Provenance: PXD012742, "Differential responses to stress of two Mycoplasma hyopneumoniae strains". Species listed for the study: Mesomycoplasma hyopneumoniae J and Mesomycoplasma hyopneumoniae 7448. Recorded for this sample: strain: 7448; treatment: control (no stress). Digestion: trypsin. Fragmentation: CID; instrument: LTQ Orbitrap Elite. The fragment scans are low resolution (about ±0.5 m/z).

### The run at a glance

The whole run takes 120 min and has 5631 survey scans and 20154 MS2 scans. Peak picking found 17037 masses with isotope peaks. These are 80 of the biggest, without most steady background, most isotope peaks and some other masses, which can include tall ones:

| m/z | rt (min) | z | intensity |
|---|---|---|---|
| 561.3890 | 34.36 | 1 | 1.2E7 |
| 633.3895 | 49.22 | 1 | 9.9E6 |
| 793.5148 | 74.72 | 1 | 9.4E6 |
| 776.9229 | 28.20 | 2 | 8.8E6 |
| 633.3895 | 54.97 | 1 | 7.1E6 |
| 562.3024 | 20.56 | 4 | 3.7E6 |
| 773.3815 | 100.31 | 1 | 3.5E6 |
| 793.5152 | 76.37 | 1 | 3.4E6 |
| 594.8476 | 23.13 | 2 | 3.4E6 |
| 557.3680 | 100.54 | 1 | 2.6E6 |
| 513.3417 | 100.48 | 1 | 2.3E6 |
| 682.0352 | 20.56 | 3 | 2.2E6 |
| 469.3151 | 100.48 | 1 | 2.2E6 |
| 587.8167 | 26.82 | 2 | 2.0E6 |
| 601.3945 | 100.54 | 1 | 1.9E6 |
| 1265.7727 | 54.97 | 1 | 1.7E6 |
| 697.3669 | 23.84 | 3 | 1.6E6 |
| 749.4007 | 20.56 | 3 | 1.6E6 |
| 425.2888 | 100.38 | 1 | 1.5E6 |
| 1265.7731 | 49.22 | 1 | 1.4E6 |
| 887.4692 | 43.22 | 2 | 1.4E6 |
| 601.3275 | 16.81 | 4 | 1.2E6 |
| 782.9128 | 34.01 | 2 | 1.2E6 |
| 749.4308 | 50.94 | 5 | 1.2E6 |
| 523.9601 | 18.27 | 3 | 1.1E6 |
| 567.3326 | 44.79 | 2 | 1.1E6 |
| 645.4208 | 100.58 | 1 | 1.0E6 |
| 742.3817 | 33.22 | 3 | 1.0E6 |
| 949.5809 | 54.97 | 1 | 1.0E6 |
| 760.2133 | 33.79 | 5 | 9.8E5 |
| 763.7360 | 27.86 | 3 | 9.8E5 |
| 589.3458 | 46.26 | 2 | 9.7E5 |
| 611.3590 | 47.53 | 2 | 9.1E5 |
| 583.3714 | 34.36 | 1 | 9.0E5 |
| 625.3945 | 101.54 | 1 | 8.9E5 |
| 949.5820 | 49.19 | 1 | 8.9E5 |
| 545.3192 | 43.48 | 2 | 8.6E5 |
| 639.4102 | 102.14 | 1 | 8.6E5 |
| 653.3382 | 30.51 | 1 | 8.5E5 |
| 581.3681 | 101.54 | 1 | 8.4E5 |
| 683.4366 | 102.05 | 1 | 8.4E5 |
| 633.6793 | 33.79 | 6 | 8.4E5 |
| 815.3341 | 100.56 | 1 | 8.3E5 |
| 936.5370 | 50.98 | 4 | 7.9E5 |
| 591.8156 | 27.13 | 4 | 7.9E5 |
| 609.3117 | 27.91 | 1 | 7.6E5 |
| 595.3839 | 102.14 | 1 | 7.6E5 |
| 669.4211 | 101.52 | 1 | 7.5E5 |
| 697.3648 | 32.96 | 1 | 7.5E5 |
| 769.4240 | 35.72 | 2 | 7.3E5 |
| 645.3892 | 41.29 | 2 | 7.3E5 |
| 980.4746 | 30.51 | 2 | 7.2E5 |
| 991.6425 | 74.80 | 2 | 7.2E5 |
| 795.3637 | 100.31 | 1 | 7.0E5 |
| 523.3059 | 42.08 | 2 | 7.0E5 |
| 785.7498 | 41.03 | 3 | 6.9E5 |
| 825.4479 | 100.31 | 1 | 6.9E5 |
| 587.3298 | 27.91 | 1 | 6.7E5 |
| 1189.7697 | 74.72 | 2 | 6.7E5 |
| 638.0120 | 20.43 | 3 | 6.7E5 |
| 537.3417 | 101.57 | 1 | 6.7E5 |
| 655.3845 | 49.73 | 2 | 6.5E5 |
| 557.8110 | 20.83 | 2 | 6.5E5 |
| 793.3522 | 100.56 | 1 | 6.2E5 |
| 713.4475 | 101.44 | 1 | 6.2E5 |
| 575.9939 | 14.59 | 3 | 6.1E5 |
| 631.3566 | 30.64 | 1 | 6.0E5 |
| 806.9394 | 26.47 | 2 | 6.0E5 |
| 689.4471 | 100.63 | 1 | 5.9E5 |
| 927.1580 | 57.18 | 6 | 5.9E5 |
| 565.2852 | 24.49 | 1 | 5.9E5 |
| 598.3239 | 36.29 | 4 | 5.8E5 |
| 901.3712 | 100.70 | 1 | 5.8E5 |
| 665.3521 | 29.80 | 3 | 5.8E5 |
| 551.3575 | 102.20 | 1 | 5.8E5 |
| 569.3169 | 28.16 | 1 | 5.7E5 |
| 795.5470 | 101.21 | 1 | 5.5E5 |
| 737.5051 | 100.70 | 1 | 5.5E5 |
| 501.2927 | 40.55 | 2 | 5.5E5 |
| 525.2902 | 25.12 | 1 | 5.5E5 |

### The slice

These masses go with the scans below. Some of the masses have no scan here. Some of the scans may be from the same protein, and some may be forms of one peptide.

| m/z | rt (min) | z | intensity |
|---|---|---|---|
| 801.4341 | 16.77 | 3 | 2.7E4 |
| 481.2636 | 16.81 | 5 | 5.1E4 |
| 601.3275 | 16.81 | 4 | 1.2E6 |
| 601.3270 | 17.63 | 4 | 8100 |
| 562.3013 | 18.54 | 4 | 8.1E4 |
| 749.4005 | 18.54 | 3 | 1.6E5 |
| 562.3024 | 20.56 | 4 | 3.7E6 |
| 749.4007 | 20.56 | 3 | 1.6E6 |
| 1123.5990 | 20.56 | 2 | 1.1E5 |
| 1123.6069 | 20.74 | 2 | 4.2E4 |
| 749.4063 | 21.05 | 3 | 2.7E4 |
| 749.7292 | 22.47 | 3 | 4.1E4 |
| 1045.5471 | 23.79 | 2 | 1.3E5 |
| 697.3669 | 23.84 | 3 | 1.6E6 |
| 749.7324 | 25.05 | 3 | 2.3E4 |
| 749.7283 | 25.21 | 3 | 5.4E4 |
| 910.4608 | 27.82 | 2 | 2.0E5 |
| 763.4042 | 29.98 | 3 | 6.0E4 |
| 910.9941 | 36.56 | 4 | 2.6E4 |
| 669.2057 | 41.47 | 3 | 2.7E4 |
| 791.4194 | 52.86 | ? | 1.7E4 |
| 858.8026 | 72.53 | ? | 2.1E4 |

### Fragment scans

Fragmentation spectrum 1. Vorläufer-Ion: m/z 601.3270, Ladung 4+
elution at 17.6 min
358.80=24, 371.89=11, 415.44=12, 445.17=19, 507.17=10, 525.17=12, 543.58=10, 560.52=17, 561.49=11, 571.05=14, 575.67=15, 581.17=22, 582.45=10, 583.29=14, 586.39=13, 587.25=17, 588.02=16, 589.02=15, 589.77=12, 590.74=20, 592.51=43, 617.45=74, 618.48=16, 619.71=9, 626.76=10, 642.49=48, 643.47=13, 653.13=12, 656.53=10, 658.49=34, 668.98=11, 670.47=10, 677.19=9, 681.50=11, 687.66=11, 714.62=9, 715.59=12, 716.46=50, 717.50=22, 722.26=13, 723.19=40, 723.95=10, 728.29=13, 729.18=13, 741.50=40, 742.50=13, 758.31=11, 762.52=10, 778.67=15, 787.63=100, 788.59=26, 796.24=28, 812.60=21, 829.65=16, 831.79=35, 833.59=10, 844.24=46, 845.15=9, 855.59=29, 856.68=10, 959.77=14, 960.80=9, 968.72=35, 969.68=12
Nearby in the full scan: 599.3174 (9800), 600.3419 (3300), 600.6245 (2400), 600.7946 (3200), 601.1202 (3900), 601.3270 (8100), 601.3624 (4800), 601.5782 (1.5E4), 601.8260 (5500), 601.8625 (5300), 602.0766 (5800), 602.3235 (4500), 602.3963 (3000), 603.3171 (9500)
Leading candidate: RTTPSVVAFKNNEEIVGDAAKR
Estimated confidence: very high, 99%
Assignments: 560.52 y5, 592.51 b11-H2O++ or y11-H2O++, 617.45 y6, 618.48 y6 13C, 642.49 b6, 643.47 b6 13C, 658.49 y12++ or b12++, 716.46 y7, 717.50 y7 13C, 723.19 b13++, 741.50 b7, 742.50 b7 13C, 787.63 b14++, 796.24 y14++, 812.60 b8, 829.65 y8, 831.79 y15++, 844.24 b15++, 959.77 b9, 960.80 b9 13C

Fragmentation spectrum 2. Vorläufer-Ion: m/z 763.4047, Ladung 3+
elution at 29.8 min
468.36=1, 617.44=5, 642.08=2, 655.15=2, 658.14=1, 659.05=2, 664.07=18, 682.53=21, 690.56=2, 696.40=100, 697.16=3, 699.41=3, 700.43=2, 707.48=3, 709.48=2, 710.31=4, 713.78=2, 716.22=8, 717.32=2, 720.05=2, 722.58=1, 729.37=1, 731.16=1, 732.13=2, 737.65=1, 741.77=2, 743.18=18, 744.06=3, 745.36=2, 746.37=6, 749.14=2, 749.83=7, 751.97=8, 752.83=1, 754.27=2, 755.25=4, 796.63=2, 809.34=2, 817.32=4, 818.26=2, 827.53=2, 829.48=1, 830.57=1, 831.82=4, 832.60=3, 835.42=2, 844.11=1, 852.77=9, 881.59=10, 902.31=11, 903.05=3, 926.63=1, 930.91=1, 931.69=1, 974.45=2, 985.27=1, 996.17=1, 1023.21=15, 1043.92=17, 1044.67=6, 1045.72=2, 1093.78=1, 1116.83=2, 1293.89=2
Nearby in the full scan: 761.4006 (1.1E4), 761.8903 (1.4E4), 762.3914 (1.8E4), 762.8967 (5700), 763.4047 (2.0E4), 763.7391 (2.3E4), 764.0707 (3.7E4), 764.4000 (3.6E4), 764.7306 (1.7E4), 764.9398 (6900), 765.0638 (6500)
Leading candidate: TTPSVVAFK[Acetyl]NNEEIVGDAAKR
Estimated confidence: very high, 98%
Assignments: 617.44 y6, 664.07 y18+++, 696.40 y19+++, 699.41 y7-NH3, 700.43 y7-NH3 13C, 716.22 y7, 717.32 y7 13C, 743.18 y13++, 852.77 y15++, 902.31 y16++, 1043.92 y19++

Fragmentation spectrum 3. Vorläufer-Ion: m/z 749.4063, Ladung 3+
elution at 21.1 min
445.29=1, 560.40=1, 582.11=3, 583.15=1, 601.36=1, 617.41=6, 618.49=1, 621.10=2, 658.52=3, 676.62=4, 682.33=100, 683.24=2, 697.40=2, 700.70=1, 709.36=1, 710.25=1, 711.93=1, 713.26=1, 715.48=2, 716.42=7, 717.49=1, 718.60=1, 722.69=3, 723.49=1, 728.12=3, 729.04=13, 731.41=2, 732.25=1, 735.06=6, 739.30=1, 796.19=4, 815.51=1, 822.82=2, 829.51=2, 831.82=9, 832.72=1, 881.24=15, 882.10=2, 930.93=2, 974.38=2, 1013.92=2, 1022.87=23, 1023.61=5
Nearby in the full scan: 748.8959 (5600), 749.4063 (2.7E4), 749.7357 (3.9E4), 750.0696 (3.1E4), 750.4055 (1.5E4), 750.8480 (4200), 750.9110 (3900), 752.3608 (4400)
Relative to scan 2, the neutral mass is about 42.00 Da lighter. Shared peaks include that scan's y6 and y7. Moved by the same mass, divided by the ion's charge: scan 2's y15++ to 831.82, y16++ to 881.24, y19++ to 1022.87, y19+++ to 682.33.
Leading candidate: TTPSVVAFKNNEEIVGDAAKR
Estimated confidence: very high, 99%
Assignments: 617.41 y6, 618.49 y6 13C, 658.52 y12++, 682.33 y19+++, 716.42 y7, 717.49 y7 13C, 722.69 y13++, 796.19 y14++, 829.51 y8, 831.82 y15++, 881.24 y16++, 974.38 y18++, 1022.87 y19++

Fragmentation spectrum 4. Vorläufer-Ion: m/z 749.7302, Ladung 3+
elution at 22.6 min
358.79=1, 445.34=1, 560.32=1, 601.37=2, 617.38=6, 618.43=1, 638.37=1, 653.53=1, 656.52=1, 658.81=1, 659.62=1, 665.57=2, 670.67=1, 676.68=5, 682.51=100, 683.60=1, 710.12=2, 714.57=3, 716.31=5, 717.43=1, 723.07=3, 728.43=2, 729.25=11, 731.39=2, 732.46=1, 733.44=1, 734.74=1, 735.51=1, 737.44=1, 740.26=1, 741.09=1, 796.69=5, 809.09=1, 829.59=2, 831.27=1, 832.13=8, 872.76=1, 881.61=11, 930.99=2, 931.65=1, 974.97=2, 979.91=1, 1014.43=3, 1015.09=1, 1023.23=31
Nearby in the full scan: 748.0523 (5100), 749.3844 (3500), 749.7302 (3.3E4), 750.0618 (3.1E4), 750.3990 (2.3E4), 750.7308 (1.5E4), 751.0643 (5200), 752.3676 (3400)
Relative to scan 3, the neutral mass is about 0.97 Da heavier. The peaks in common include scan 3's y6, y13++, y15++, y16++, y19++ and y19+++.
Leading candidate: TTPSVVAFKN[Deamidated]NEEIVGDAAKR
Estimated confidence: moderate, 75%
Competing matches: TTPSVVAFKNN[Deamidated]EEIVGDAAKR [very low, 20%]
The site of the modification is ambiguous.
Assignments for the first candidate: 617.38 y6, 618.43 y6 13C, 682.51 y19+++, 723.07 y13++, 796.69 y14++, 832.13 y15++, 881.61 y16++, 974.97 y18++, 1023.23 y19++

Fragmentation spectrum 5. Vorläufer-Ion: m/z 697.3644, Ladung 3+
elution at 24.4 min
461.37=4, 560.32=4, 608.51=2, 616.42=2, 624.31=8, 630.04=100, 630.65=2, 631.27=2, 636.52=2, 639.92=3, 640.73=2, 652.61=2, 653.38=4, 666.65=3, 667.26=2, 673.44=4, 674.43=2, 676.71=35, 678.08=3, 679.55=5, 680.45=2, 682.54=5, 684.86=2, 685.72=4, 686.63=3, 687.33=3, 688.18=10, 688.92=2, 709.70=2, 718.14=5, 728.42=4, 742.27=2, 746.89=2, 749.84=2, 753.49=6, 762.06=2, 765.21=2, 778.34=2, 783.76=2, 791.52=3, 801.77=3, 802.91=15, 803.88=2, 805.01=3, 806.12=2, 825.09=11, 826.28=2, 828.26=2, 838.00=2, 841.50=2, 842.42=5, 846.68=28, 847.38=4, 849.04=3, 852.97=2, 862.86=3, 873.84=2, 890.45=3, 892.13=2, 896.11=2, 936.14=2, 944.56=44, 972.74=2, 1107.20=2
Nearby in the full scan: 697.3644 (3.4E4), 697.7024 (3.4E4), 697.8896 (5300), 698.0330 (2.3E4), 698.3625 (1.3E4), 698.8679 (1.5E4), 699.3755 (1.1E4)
Relative to scan 3, this peptide measures about 156.13 Da lighter. Moved by the same mass, divided by the ion's charge: that scan's y6 to 461.37 (y5 here), y7 to 560.32 (y6 here), y8 to 673.44 (y7 here), y14++ to 718.14 (y13++ here), y15++ to 753.49 (y14++ here).
Leading candidate: TTPSVVAFKNNEEIVGDAAK
Estimated confidence: very high, 99%
Assignments: 461.37 y5, 560.32 y6, 624.31 y18-H2O+++, 630.04 y18+++, 673.44 y7, 674.43 y7 13C, 718.14 y13++, 753.49 y14++, 802.91 y15++, 944.56 y18++, 972.74 b19++

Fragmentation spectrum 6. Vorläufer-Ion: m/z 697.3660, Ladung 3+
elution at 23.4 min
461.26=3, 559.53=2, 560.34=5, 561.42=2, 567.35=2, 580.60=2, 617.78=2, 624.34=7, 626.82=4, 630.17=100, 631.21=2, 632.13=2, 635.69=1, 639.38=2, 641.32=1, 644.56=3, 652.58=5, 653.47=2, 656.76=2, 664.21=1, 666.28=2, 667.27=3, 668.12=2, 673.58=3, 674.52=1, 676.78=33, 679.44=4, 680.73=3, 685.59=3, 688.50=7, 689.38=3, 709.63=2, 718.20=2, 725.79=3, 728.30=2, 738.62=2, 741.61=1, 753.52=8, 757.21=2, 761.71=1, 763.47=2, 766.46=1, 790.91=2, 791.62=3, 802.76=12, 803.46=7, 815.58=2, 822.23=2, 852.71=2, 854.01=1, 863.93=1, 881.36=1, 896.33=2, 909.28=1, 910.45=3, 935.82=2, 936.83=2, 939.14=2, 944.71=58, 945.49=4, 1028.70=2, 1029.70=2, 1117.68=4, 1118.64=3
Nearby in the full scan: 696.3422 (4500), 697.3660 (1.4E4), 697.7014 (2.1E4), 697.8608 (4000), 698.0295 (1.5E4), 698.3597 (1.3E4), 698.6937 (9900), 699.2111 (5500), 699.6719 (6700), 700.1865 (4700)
Same precursor as scan 5. The peaks in common include scan 5's y5, y6, y14++, y15++, y18++ and y18+++.
Leading candidate: TTPSVVAFKNNEEIVGDAAK
Estimated confidence: very high, 99%
Assignments: 461.26 y5, 560.34 y6, 561.42 y6 13C, 567.35 b6-H2O, 630.17 y18+++, 753.52 y14++, 802.76 y15++, 803.46 b8, 815.58 b15++, 944.71 y18++

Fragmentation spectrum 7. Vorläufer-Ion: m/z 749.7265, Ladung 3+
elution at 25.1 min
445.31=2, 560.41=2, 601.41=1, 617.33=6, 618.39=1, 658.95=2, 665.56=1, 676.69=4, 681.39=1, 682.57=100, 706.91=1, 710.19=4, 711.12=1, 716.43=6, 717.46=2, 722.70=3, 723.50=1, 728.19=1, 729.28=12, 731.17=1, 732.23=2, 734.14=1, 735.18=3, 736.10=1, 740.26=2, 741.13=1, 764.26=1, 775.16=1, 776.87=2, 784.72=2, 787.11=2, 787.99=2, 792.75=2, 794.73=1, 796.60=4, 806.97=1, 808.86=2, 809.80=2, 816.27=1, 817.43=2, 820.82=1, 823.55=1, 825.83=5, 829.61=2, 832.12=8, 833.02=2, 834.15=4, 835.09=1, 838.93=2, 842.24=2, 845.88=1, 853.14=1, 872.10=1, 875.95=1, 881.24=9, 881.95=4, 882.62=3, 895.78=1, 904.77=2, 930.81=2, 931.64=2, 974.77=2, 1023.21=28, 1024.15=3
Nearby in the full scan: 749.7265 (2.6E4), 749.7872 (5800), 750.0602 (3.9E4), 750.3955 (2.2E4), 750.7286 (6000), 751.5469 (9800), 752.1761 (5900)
Compared with scan 3, this peptide measures about 0.96 Da heavier. Recurring here: scan 3's y7, y12++, y14++, y15++, y16++, y18++, y19++ and y19+++.
Leading candidate: TTPSVVAFKN[Deamidated]NEEIVGDAAKR
Estimated confidence: moderate, 70%
Competing matches: TTPSVVAFKNN[Deamidated]EEIVGDAAKR [very low, 25%]
The site of the modification is ambiguous.
Assignments for the first candidate: 445.31 y4, 617.33 y6, 618.39 y6 13C, 658.95 y12++, 682.57 y19+++, 716.43 y7, 717.46 y7 13C, 796.60 y14++, 832.12 y15++, 881.24 y16++, 931.64 b9, 974.77 y18++, 1023.21 y19++

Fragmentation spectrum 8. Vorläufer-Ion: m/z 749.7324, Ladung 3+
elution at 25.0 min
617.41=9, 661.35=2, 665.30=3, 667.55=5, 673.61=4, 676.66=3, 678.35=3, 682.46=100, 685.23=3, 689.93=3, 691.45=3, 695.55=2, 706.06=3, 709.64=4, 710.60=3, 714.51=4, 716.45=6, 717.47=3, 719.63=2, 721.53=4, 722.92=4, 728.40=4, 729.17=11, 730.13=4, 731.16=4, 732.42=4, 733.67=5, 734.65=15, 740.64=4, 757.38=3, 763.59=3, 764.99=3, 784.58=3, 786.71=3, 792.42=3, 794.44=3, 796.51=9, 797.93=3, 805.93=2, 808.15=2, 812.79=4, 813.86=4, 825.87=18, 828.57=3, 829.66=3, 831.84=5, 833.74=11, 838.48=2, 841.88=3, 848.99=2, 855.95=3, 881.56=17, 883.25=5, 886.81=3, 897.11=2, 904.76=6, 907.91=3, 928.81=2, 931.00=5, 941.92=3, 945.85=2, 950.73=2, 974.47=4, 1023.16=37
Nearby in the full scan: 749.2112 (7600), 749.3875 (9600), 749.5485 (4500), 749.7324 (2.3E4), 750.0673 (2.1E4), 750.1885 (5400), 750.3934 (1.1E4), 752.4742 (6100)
Leading candidate: TTPSVVAFKN[Deamidated]NEEIVGDAAKR
Estimated confidence: low, 50%
Competing matches: TTPSVVAFKNN[Deamidated]EEIVGDAAKR [low, 45%]
The site of the modification is ambiguous.
Assignments for the first candidate: 617.41 y6, 682.46 y19+++, 716.45 y7, 717.47 y7 13C, 796.51 y14++, 881.56 y16++, 1023.16 y19++

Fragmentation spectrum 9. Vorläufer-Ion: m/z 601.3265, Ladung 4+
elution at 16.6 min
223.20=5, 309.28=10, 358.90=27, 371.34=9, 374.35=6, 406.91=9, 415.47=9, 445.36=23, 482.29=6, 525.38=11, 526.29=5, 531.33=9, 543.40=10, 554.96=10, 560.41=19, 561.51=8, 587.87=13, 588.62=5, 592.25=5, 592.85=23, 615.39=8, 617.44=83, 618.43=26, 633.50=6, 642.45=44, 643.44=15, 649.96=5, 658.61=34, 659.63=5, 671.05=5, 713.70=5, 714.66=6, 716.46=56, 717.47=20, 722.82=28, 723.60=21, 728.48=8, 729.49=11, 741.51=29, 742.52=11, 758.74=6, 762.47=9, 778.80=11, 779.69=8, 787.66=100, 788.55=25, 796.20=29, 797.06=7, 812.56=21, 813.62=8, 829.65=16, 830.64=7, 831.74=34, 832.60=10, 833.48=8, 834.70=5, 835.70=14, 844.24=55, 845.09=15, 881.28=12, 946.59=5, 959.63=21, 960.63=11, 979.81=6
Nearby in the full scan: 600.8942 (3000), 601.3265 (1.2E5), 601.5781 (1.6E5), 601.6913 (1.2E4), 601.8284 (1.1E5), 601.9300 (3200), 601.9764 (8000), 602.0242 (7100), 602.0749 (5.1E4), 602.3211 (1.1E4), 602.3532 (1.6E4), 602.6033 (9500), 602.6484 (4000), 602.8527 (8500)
Same precursor as scan 1. Shared peaks include that scan's b14++, b15++, y5, y6, y7, y8, y14++ and y15++.
Leading candidate: RTTPSVVAFKNNEEIVGDAAKR
Estimated confidence: very high, 99%
Assignments: 223.20 y4++, 309.28 y6++, 358.90 y7++, 371.34 b7++, 374.35 y3, 406.91 b8++, 415.47 y8++, 445.36 y4, 531.33 y14+++, 543.40 b5, 554.96 y15+++, 560.41 y5, 561.51 y5 13C, 617.44 y6, 618.43 y6 13C, 642.45 b6, 643.44 b6 13C, 658.61 y12++ or b12++, 716.46 y7, 717.47 y7 13C, 722.82 b13++ or y13++, 741.51 b7, 742.52 b7 13C, 787.66 b14++, 796.20 y14++, 812.56 b8, 813.62 b8 13C, 829.65 y8, 830.64 y8 13C, 831.74 y15++, 844.24 b15++, 881.28 y16++, 959.63 b9, 960.63 b9 13C, 979.81 b18++

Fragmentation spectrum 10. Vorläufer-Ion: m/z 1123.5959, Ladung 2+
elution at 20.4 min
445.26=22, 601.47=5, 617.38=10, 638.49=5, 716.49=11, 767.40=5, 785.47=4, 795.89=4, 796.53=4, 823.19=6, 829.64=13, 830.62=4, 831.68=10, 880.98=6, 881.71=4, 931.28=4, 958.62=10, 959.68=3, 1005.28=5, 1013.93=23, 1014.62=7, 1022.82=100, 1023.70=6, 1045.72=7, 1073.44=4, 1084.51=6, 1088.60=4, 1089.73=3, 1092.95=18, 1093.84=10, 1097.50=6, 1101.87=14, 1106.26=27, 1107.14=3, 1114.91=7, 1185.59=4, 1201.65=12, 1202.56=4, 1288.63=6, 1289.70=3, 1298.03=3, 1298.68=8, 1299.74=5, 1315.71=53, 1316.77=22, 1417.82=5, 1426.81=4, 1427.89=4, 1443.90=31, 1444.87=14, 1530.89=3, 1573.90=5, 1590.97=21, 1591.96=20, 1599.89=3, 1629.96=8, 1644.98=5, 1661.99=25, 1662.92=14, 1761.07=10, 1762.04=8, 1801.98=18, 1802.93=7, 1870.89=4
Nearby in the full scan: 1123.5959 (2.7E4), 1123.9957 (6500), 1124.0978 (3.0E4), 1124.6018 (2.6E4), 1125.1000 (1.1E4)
The same neutral mass as scan 3, at another charge. Shared peaks include that scan's y6, y7, y8, y15++, y16++ and y19++.
Leading candidate: TTPSVVAFKNNEEIVGDAAKR
Estimated confidence: very high, 99%
Assignments: 445.26 y4, 601.47 y11++, 617.38 y6, 638.49 b7-H2O, 716.49 y7, 785.47 b8-H2O, 829.64 y8, 830.62 y8 13C, 831.68 y15++, 880.98 y16++, 958.62 y9, 959.68 y9 13C, 1022.82 y19++, 1045.72 b10, 1114.91 parent-H2O++, 1201.65 y11, 1202.56 y11 13C, 1288.63 b12, 1289.70 b12 13C, 1298.68 y12-NH3, 1299.74 y12-NH3 13C, 1315.71 y12, 1316.77 y12 13C, 1417.82 b13, 1426.81 y13-NH3, 1427.89 y13-NH3 13C, 1443.90 y13, 1444.87 y13 13C, 1530.89 b14, 1573.90 y14-NH3, 1590.97 y14, 1591.96 y14 13C, 1629.96 b15, 1644.98 y15-NH3, 1661.99 y15, 1662.92 y15 13C, 1761.07 y16, 1762.04 y16 13C, 1801.98 b17, 1802.93 b17 13C

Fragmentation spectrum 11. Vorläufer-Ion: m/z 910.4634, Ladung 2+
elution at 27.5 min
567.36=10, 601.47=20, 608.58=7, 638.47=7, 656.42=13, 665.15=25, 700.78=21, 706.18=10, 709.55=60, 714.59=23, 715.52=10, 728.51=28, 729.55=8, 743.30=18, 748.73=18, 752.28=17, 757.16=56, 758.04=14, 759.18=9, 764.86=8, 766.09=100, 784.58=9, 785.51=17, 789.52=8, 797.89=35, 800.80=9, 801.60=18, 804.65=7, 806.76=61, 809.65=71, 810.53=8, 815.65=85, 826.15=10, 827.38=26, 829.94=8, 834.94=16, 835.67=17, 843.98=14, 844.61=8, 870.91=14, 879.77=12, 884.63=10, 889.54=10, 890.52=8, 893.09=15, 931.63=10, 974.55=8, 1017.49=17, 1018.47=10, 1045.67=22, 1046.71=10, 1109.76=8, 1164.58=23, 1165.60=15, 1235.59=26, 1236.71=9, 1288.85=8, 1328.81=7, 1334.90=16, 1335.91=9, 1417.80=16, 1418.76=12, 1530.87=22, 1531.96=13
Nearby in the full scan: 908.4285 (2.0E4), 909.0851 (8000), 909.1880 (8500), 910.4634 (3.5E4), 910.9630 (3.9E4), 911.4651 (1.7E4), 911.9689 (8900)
Relative to scan 10, this peptide measures about 426.26 Da lighter. The peaks in common include that scan's b10, b12, b13 and b14. Moved by the same mass, divided by the ion's charge: that scan's y12 to 889.54 (y8 here), y13 to 1017.49 (y9 here), y14 to 1164.58 (y10 here), y15 to 1235.59 (y11 here), y19++ to 809.65 (y15++ here).
Leading candidate: TTPSVVAFKNNEEIVGD
Estimated confidence: very high, 99%
Assignments: 567.36 b6-H2O, 638.47 b7-H2O, 656.42 b7, 709.55 b13++, 766.09 b14++, 785.51 b8-H2O, 809.65 y15++, 815.65 b15++, 889.54 y8, 931.63 b9, 1017.49 y9, 1018.47 y9 13C, 1045.67 b10, 1046.71 b10 13C, 1164.58 y10, 1165.60 y10 13C, 1235.59 y11, 1236.71 y11 13C, 1288.85 b12, 1417.80 b13, 1418.76 b13 13C, 1530.87 b14, 1531.96 b14 13C

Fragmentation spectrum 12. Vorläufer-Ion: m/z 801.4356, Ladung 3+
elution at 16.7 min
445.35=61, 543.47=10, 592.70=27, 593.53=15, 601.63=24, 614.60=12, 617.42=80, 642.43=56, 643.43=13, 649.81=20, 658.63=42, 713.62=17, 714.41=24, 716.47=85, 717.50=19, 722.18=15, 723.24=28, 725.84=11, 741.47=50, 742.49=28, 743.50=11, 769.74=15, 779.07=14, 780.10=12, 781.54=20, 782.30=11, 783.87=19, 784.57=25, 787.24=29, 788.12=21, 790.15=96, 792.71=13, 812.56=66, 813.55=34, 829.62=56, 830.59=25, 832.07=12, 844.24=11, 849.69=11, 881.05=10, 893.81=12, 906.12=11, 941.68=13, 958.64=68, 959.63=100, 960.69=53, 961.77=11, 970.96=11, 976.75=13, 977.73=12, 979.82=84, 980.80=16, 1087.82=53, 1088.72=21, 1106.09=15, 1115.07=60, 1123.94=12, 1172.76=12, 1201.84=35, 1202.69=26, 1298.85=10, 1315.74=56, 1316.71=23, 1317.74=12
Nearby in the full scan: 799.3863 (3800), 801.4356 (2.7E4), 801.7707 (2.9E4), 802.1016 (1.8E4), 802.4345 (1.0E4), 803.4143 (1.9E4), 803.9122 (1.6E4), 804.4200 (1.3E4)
Same neutral mass as scan 1, at another charge. Recurring here: scan 1's b7, b8, b9, b13++, b15++, y6, y7 and y8.
Leading candidate: RTTPSVVAFKNNEEIVGDAAKR
Estimated confidence: very high, 99%
Assignments: 445.35 y4, 543.47 b5, 601.63 y11++ or b11++, 617.42 y6, 642.43 b6, 643.43 b6 13C, 658.63 b12++ or y12++, 716.47 y7, 717.50 y7 13C, 723.24 b13++, 741.47 b7, 742.49 b7 13C, 784.57 a8, 812.56 b8, 813.55 b8 13C, 829.62 y8, 830.59 y8 13C, 844.24 b15++, 881.05 y16++, 893.81 b16++, 941.68 b9-H2O or y9-NH3, 958.64 y9, 959.63 b9, 960.69 b9 13C, 979.82 b18++, 1087.82 b10 or y10, 1115.07 b21++, 1123.94 y21++, 1201.84 b11 or y11, 1315.74 y12, 1316.71 y12 13C

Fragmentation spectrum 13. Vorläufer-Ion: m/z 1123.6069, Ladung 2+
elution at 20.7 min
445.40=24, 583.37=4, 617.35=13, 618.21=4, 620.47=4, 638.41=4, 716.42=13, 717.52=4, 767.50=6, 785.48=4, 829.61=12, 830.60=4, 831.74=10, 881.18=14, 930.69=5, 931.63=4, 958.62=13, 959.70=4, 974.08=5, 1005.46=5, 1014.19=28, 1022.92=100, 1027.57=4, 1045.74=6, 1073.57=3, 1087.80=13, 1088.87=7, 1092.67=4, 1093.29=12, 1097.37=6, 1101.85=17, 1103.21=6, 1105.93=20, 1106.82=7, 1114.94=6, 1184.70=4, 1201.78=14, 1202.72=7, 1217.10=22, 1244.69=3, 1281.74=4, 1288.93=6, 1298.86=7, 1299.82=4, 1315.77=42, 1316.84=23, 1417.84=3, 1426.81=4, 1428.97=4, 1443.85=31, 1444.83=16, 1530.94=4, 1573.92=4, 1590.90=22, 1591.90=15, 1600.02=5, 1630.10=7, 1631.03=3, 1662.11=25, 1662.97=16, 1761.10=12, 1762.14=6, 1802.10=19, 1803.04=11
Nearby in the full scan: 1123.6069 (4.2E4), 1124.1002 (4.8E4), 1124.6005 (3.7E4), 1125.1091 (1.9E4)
The same neutral mass as scan 3, at another charge and at about the same time. Recurring here: scan 3's y6, y7, y8, y15++, y16++, y18++ and y19++.
Leading candidate: TTPSVVAFKNNEEIVGDAAKR
Estimated confidence: very high, 99%
Assignments: 445.40 y4, 617.35 y6, 618.21 y6 13C, 638.41 b7-H2O, 716.42 y7, 717.52 y7 13C, 785.48 b8-H2O, 829.61 y8, 830.60 y8 13C, 831.74 y15++, 881.18 y16++, 930.69 y17++, 958.62 y9, 959.70 y9 13C, 974.08 y18++, 1022.92 y19++, 1027.57 b10-H2O, 1045.74 b10, 1087.80 y10, 1088.87 y10 13C, 1184.70 y11-NH3, 1201.78 y11, 1202.72 y11 13C, 1288.93 b12, 1298.86 y12-NH3, 1299.82 y12-NH3 13C, 1315.77 y12, 1316.84 y12 13C, 1417.84 b13, 1426.81 y13-NH3, 1443.85 y13, 1444.83 y13 13C, 1530.94 b14, 1573.92 y14-NH3, 1590.90 y14, 1591.90 y14 13C, 1630.10 b15, 1631.03 b15 13C, 1662.11 y15, 1662.97 y15 13C, 1761.10 y16, 1762.14 y16 13C, 1802.10 b17, 1803.04 b17 13C

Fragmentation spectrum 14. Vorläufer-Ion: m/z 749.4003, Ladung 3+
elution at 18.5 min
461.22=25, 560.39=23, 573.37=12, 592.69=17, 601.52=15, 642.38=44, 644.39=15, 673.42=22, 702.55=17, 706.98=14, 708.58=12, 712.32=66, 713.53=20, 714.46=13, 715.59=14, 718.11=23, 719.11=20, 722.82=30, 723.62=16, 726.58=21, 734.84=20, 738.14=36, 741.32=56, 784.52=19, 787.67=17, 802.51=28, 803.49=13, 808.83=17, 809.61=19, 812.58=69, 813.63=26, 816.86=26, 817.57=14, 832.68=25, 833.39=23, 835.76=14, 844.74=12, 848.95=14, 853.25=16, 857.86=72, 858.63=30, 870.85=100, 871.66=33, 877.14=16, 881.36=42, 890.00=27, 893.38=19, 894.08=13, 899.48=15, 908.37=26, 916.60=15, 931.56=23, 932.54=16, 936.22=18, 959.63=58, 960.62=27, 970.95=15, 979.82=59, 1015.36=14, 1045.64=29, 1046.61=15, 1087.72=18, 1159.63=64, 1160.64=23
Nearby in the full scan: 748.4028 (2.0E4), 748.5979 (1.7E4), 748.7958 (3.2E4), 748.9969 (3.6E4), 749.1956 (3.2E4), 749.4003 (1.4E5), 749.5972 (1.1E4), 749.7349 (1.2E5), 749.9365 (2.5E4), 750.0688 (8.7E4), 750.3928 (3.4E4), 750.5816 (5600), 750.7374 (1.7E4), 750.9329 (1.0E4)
Relative to scan 9, the neutral mass is about 156.10 Da lighter. Recurring here: scan 9's b6, b8, b9, b14++ and b18++. Moved by the same mass, divided by the ion's charge: scan 9's y6 to 461.22 (y5 here), y7 to 560.39 (y6 here), y8 to 673.42 (y7 here), y14++ to 718.11 (y13++ here).
Leading candidate: RTTPSVVAFKNNEEIVGDAAK
Estimated confidence: very high, 99%
Assignments: 461.22 y5, 560.39 y6, 601.52 b11++, 642.38 b6, 644.39 y12++, 673.42 y7, 718.11 y13++, 784.52 y8-H2O or a8, 787.67 b14++, 802.51 y8, 803.49 y8 13C, 812.58 b8, 813.63 b8 13C, 931.56 y9, 932.54 y9 13C, 959.63 b9, 960.62 b9 13C, 979.82 b18++, 1015.36 b19++, 1045.64 y10 or y20++, 1087.72 b10, 1159.63 y11, 1160.64 y11 13C

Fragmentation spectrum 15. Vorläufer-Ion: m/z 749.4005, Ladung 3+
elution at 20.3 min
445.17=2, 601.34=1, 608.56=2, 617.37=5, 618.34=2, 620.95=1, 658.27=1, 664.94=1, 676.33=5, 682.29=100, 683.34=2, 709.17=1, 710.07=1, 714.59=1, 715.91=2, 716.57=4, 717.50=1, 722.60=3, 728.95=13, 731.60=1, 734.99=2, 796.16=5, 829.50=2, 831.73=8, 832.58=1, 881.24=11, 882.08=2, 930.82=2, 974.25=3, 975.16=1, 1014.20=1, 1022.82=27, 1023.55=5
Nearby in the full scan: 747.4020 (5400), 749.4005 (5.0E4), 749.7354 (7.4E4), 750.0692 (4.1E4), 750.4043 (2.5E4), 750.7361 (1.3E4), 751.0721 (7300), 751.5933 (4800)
Same neutral mass as scan 10, in a different charge state and at about the same time. Recurring here: scan 10's y6, y7, y8, y15++, y16++ and y19++.
Leading candidate: TTPSVVAFKNNEEIVGDAAKR
Estimated confidence: very high, 99%
Assignments: 617.37 y6, 618.34 y6 13C, 682.29 y19+++, 716.57 y7, 717.50 y7 13C, 722.60 y13++, 796.16 y14++, 829.50 y8, 831.73 y15++, 881.24 y16++, 974.25 y18++, 1022.82 y19++

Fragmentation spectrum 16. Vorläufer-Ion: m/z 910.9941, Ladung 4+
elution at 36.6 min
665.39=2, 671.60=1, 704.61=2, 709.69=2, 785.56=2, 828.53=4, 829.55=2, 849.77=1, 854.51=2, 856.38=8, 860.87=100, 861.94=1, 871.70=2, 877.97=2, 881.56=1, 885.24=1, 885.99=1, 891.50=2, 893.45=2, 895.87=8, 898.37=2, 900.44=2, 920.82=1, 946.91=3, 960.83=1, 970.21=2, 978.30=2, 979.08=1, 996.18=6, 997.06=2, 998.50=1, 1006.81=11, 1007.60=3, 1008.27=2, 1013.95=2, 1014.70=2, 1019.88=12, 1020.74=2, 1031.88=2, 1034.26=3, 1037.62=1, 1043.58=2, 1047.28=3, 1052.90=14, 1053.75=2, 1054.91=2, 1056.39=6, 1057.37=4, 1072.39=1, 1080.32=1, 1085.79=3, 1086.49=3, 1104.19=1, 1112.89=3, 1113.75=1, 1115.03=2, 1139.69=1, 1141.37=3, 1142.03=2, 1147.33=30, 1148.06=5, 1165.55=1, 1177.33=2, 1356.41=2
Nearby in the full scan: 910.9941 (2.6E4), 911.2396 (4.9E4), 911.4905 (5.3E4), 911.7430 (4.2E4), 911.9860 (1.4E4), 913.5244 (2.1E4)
Leading candidate: TTPSVVAFKNNEEIVGDAAKRQLETNPEAIASIK
Estimated confidence: very high, 99%
Assignments: 828.53 y8, 829.55 y8 13C, 1006.81 y19++, 1019.88 y28+++, 1052.90 y29+++, 1056.39 y20++, 1112.89 y21++, 1147.33 y32+++

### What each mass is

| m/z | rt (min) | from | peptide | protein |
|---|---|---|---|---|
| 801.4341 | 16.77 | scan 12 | RTTPSVVAFKNNEEIVGDAAKR | dnaK |
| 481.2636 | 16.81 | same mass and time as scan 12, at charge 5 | RTTPSVVAFKNNEEIVGDAAKR | dnaK |
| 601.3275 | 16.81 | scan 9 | RTTPSVVAFKNNEEIVGDAAKR | dnaK |
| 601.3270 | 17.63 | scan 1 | RTTPSVVAFKNNEEIVGDAAKR | dnaK |
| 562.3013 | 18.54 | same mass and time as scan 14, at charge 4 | RTTPSVVAFKNNEEIVGDAAK | dnaK |
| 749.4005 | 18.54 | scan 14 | RTTPSVVAFKNNEEIVGDAAK | dnaK |
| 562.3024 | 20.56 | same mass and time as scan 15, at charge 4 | TTPSVVAFKNNEEIVGDAAKR | dnaK |
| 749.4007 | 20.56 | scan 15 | TTPSVVAFKNNEEIVGDAAKR | dnaK |
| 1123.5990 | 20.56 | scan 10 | TTPSVVAFKNNEEIVGDAAKR | dnaK |
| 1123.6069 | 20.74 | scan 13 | TTPSVVAFKNNEEIVGDAAKR | dnaK |
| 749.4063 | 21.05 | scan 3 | TTPSVVAFKNNEEIVGDAAKR | dnaK |
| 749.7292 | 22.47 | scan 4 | TTPSVVAFKN[Deamidated]NEEIVGDAAKR (site uncertain) | dnaK |
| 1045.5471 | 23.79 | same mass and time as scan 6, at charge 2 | TTPSVVAFKNNEEIVGDAAK | dnaK |
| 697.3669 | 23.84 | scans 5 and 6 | TTPSVVAFKNNEEIVGDAAK | dnaK |
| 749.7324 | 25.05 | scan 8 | TTPSVVAFKN[Deamidated]NEEIVGDAAKR (site uncertain) | dnaK |
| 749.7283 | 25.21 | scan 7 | TTPSVVAFKN[Deamidated]NEEIVGDAAKR (site uncertain) | dnaK |
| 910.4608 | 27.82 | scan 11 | TTPSVVAFKNNEEIVGD | dnaK |
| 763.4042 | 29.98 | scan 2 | TTPSVVAFK[Acetyl]NNEEIVGDAAKR | dnaK |
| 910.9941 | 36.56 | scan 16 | TTPSVVAFKNNEEIVGDAAKRQLETNPEAIASIK | dnaK |
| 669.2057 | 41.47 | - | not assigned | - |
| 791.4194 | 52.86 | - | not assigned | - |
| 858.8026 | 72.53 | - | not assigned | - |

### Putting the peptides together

- Scans 1, 2, 3, 4, 5, 6, 7, 8, 9, 10, 11, 12, 13, 14, 15 and 16: 6 peptides of Chaperone protein DnaK (dnaK, Q4A8U5). These scans cover residues 36-70 of its 600 residues.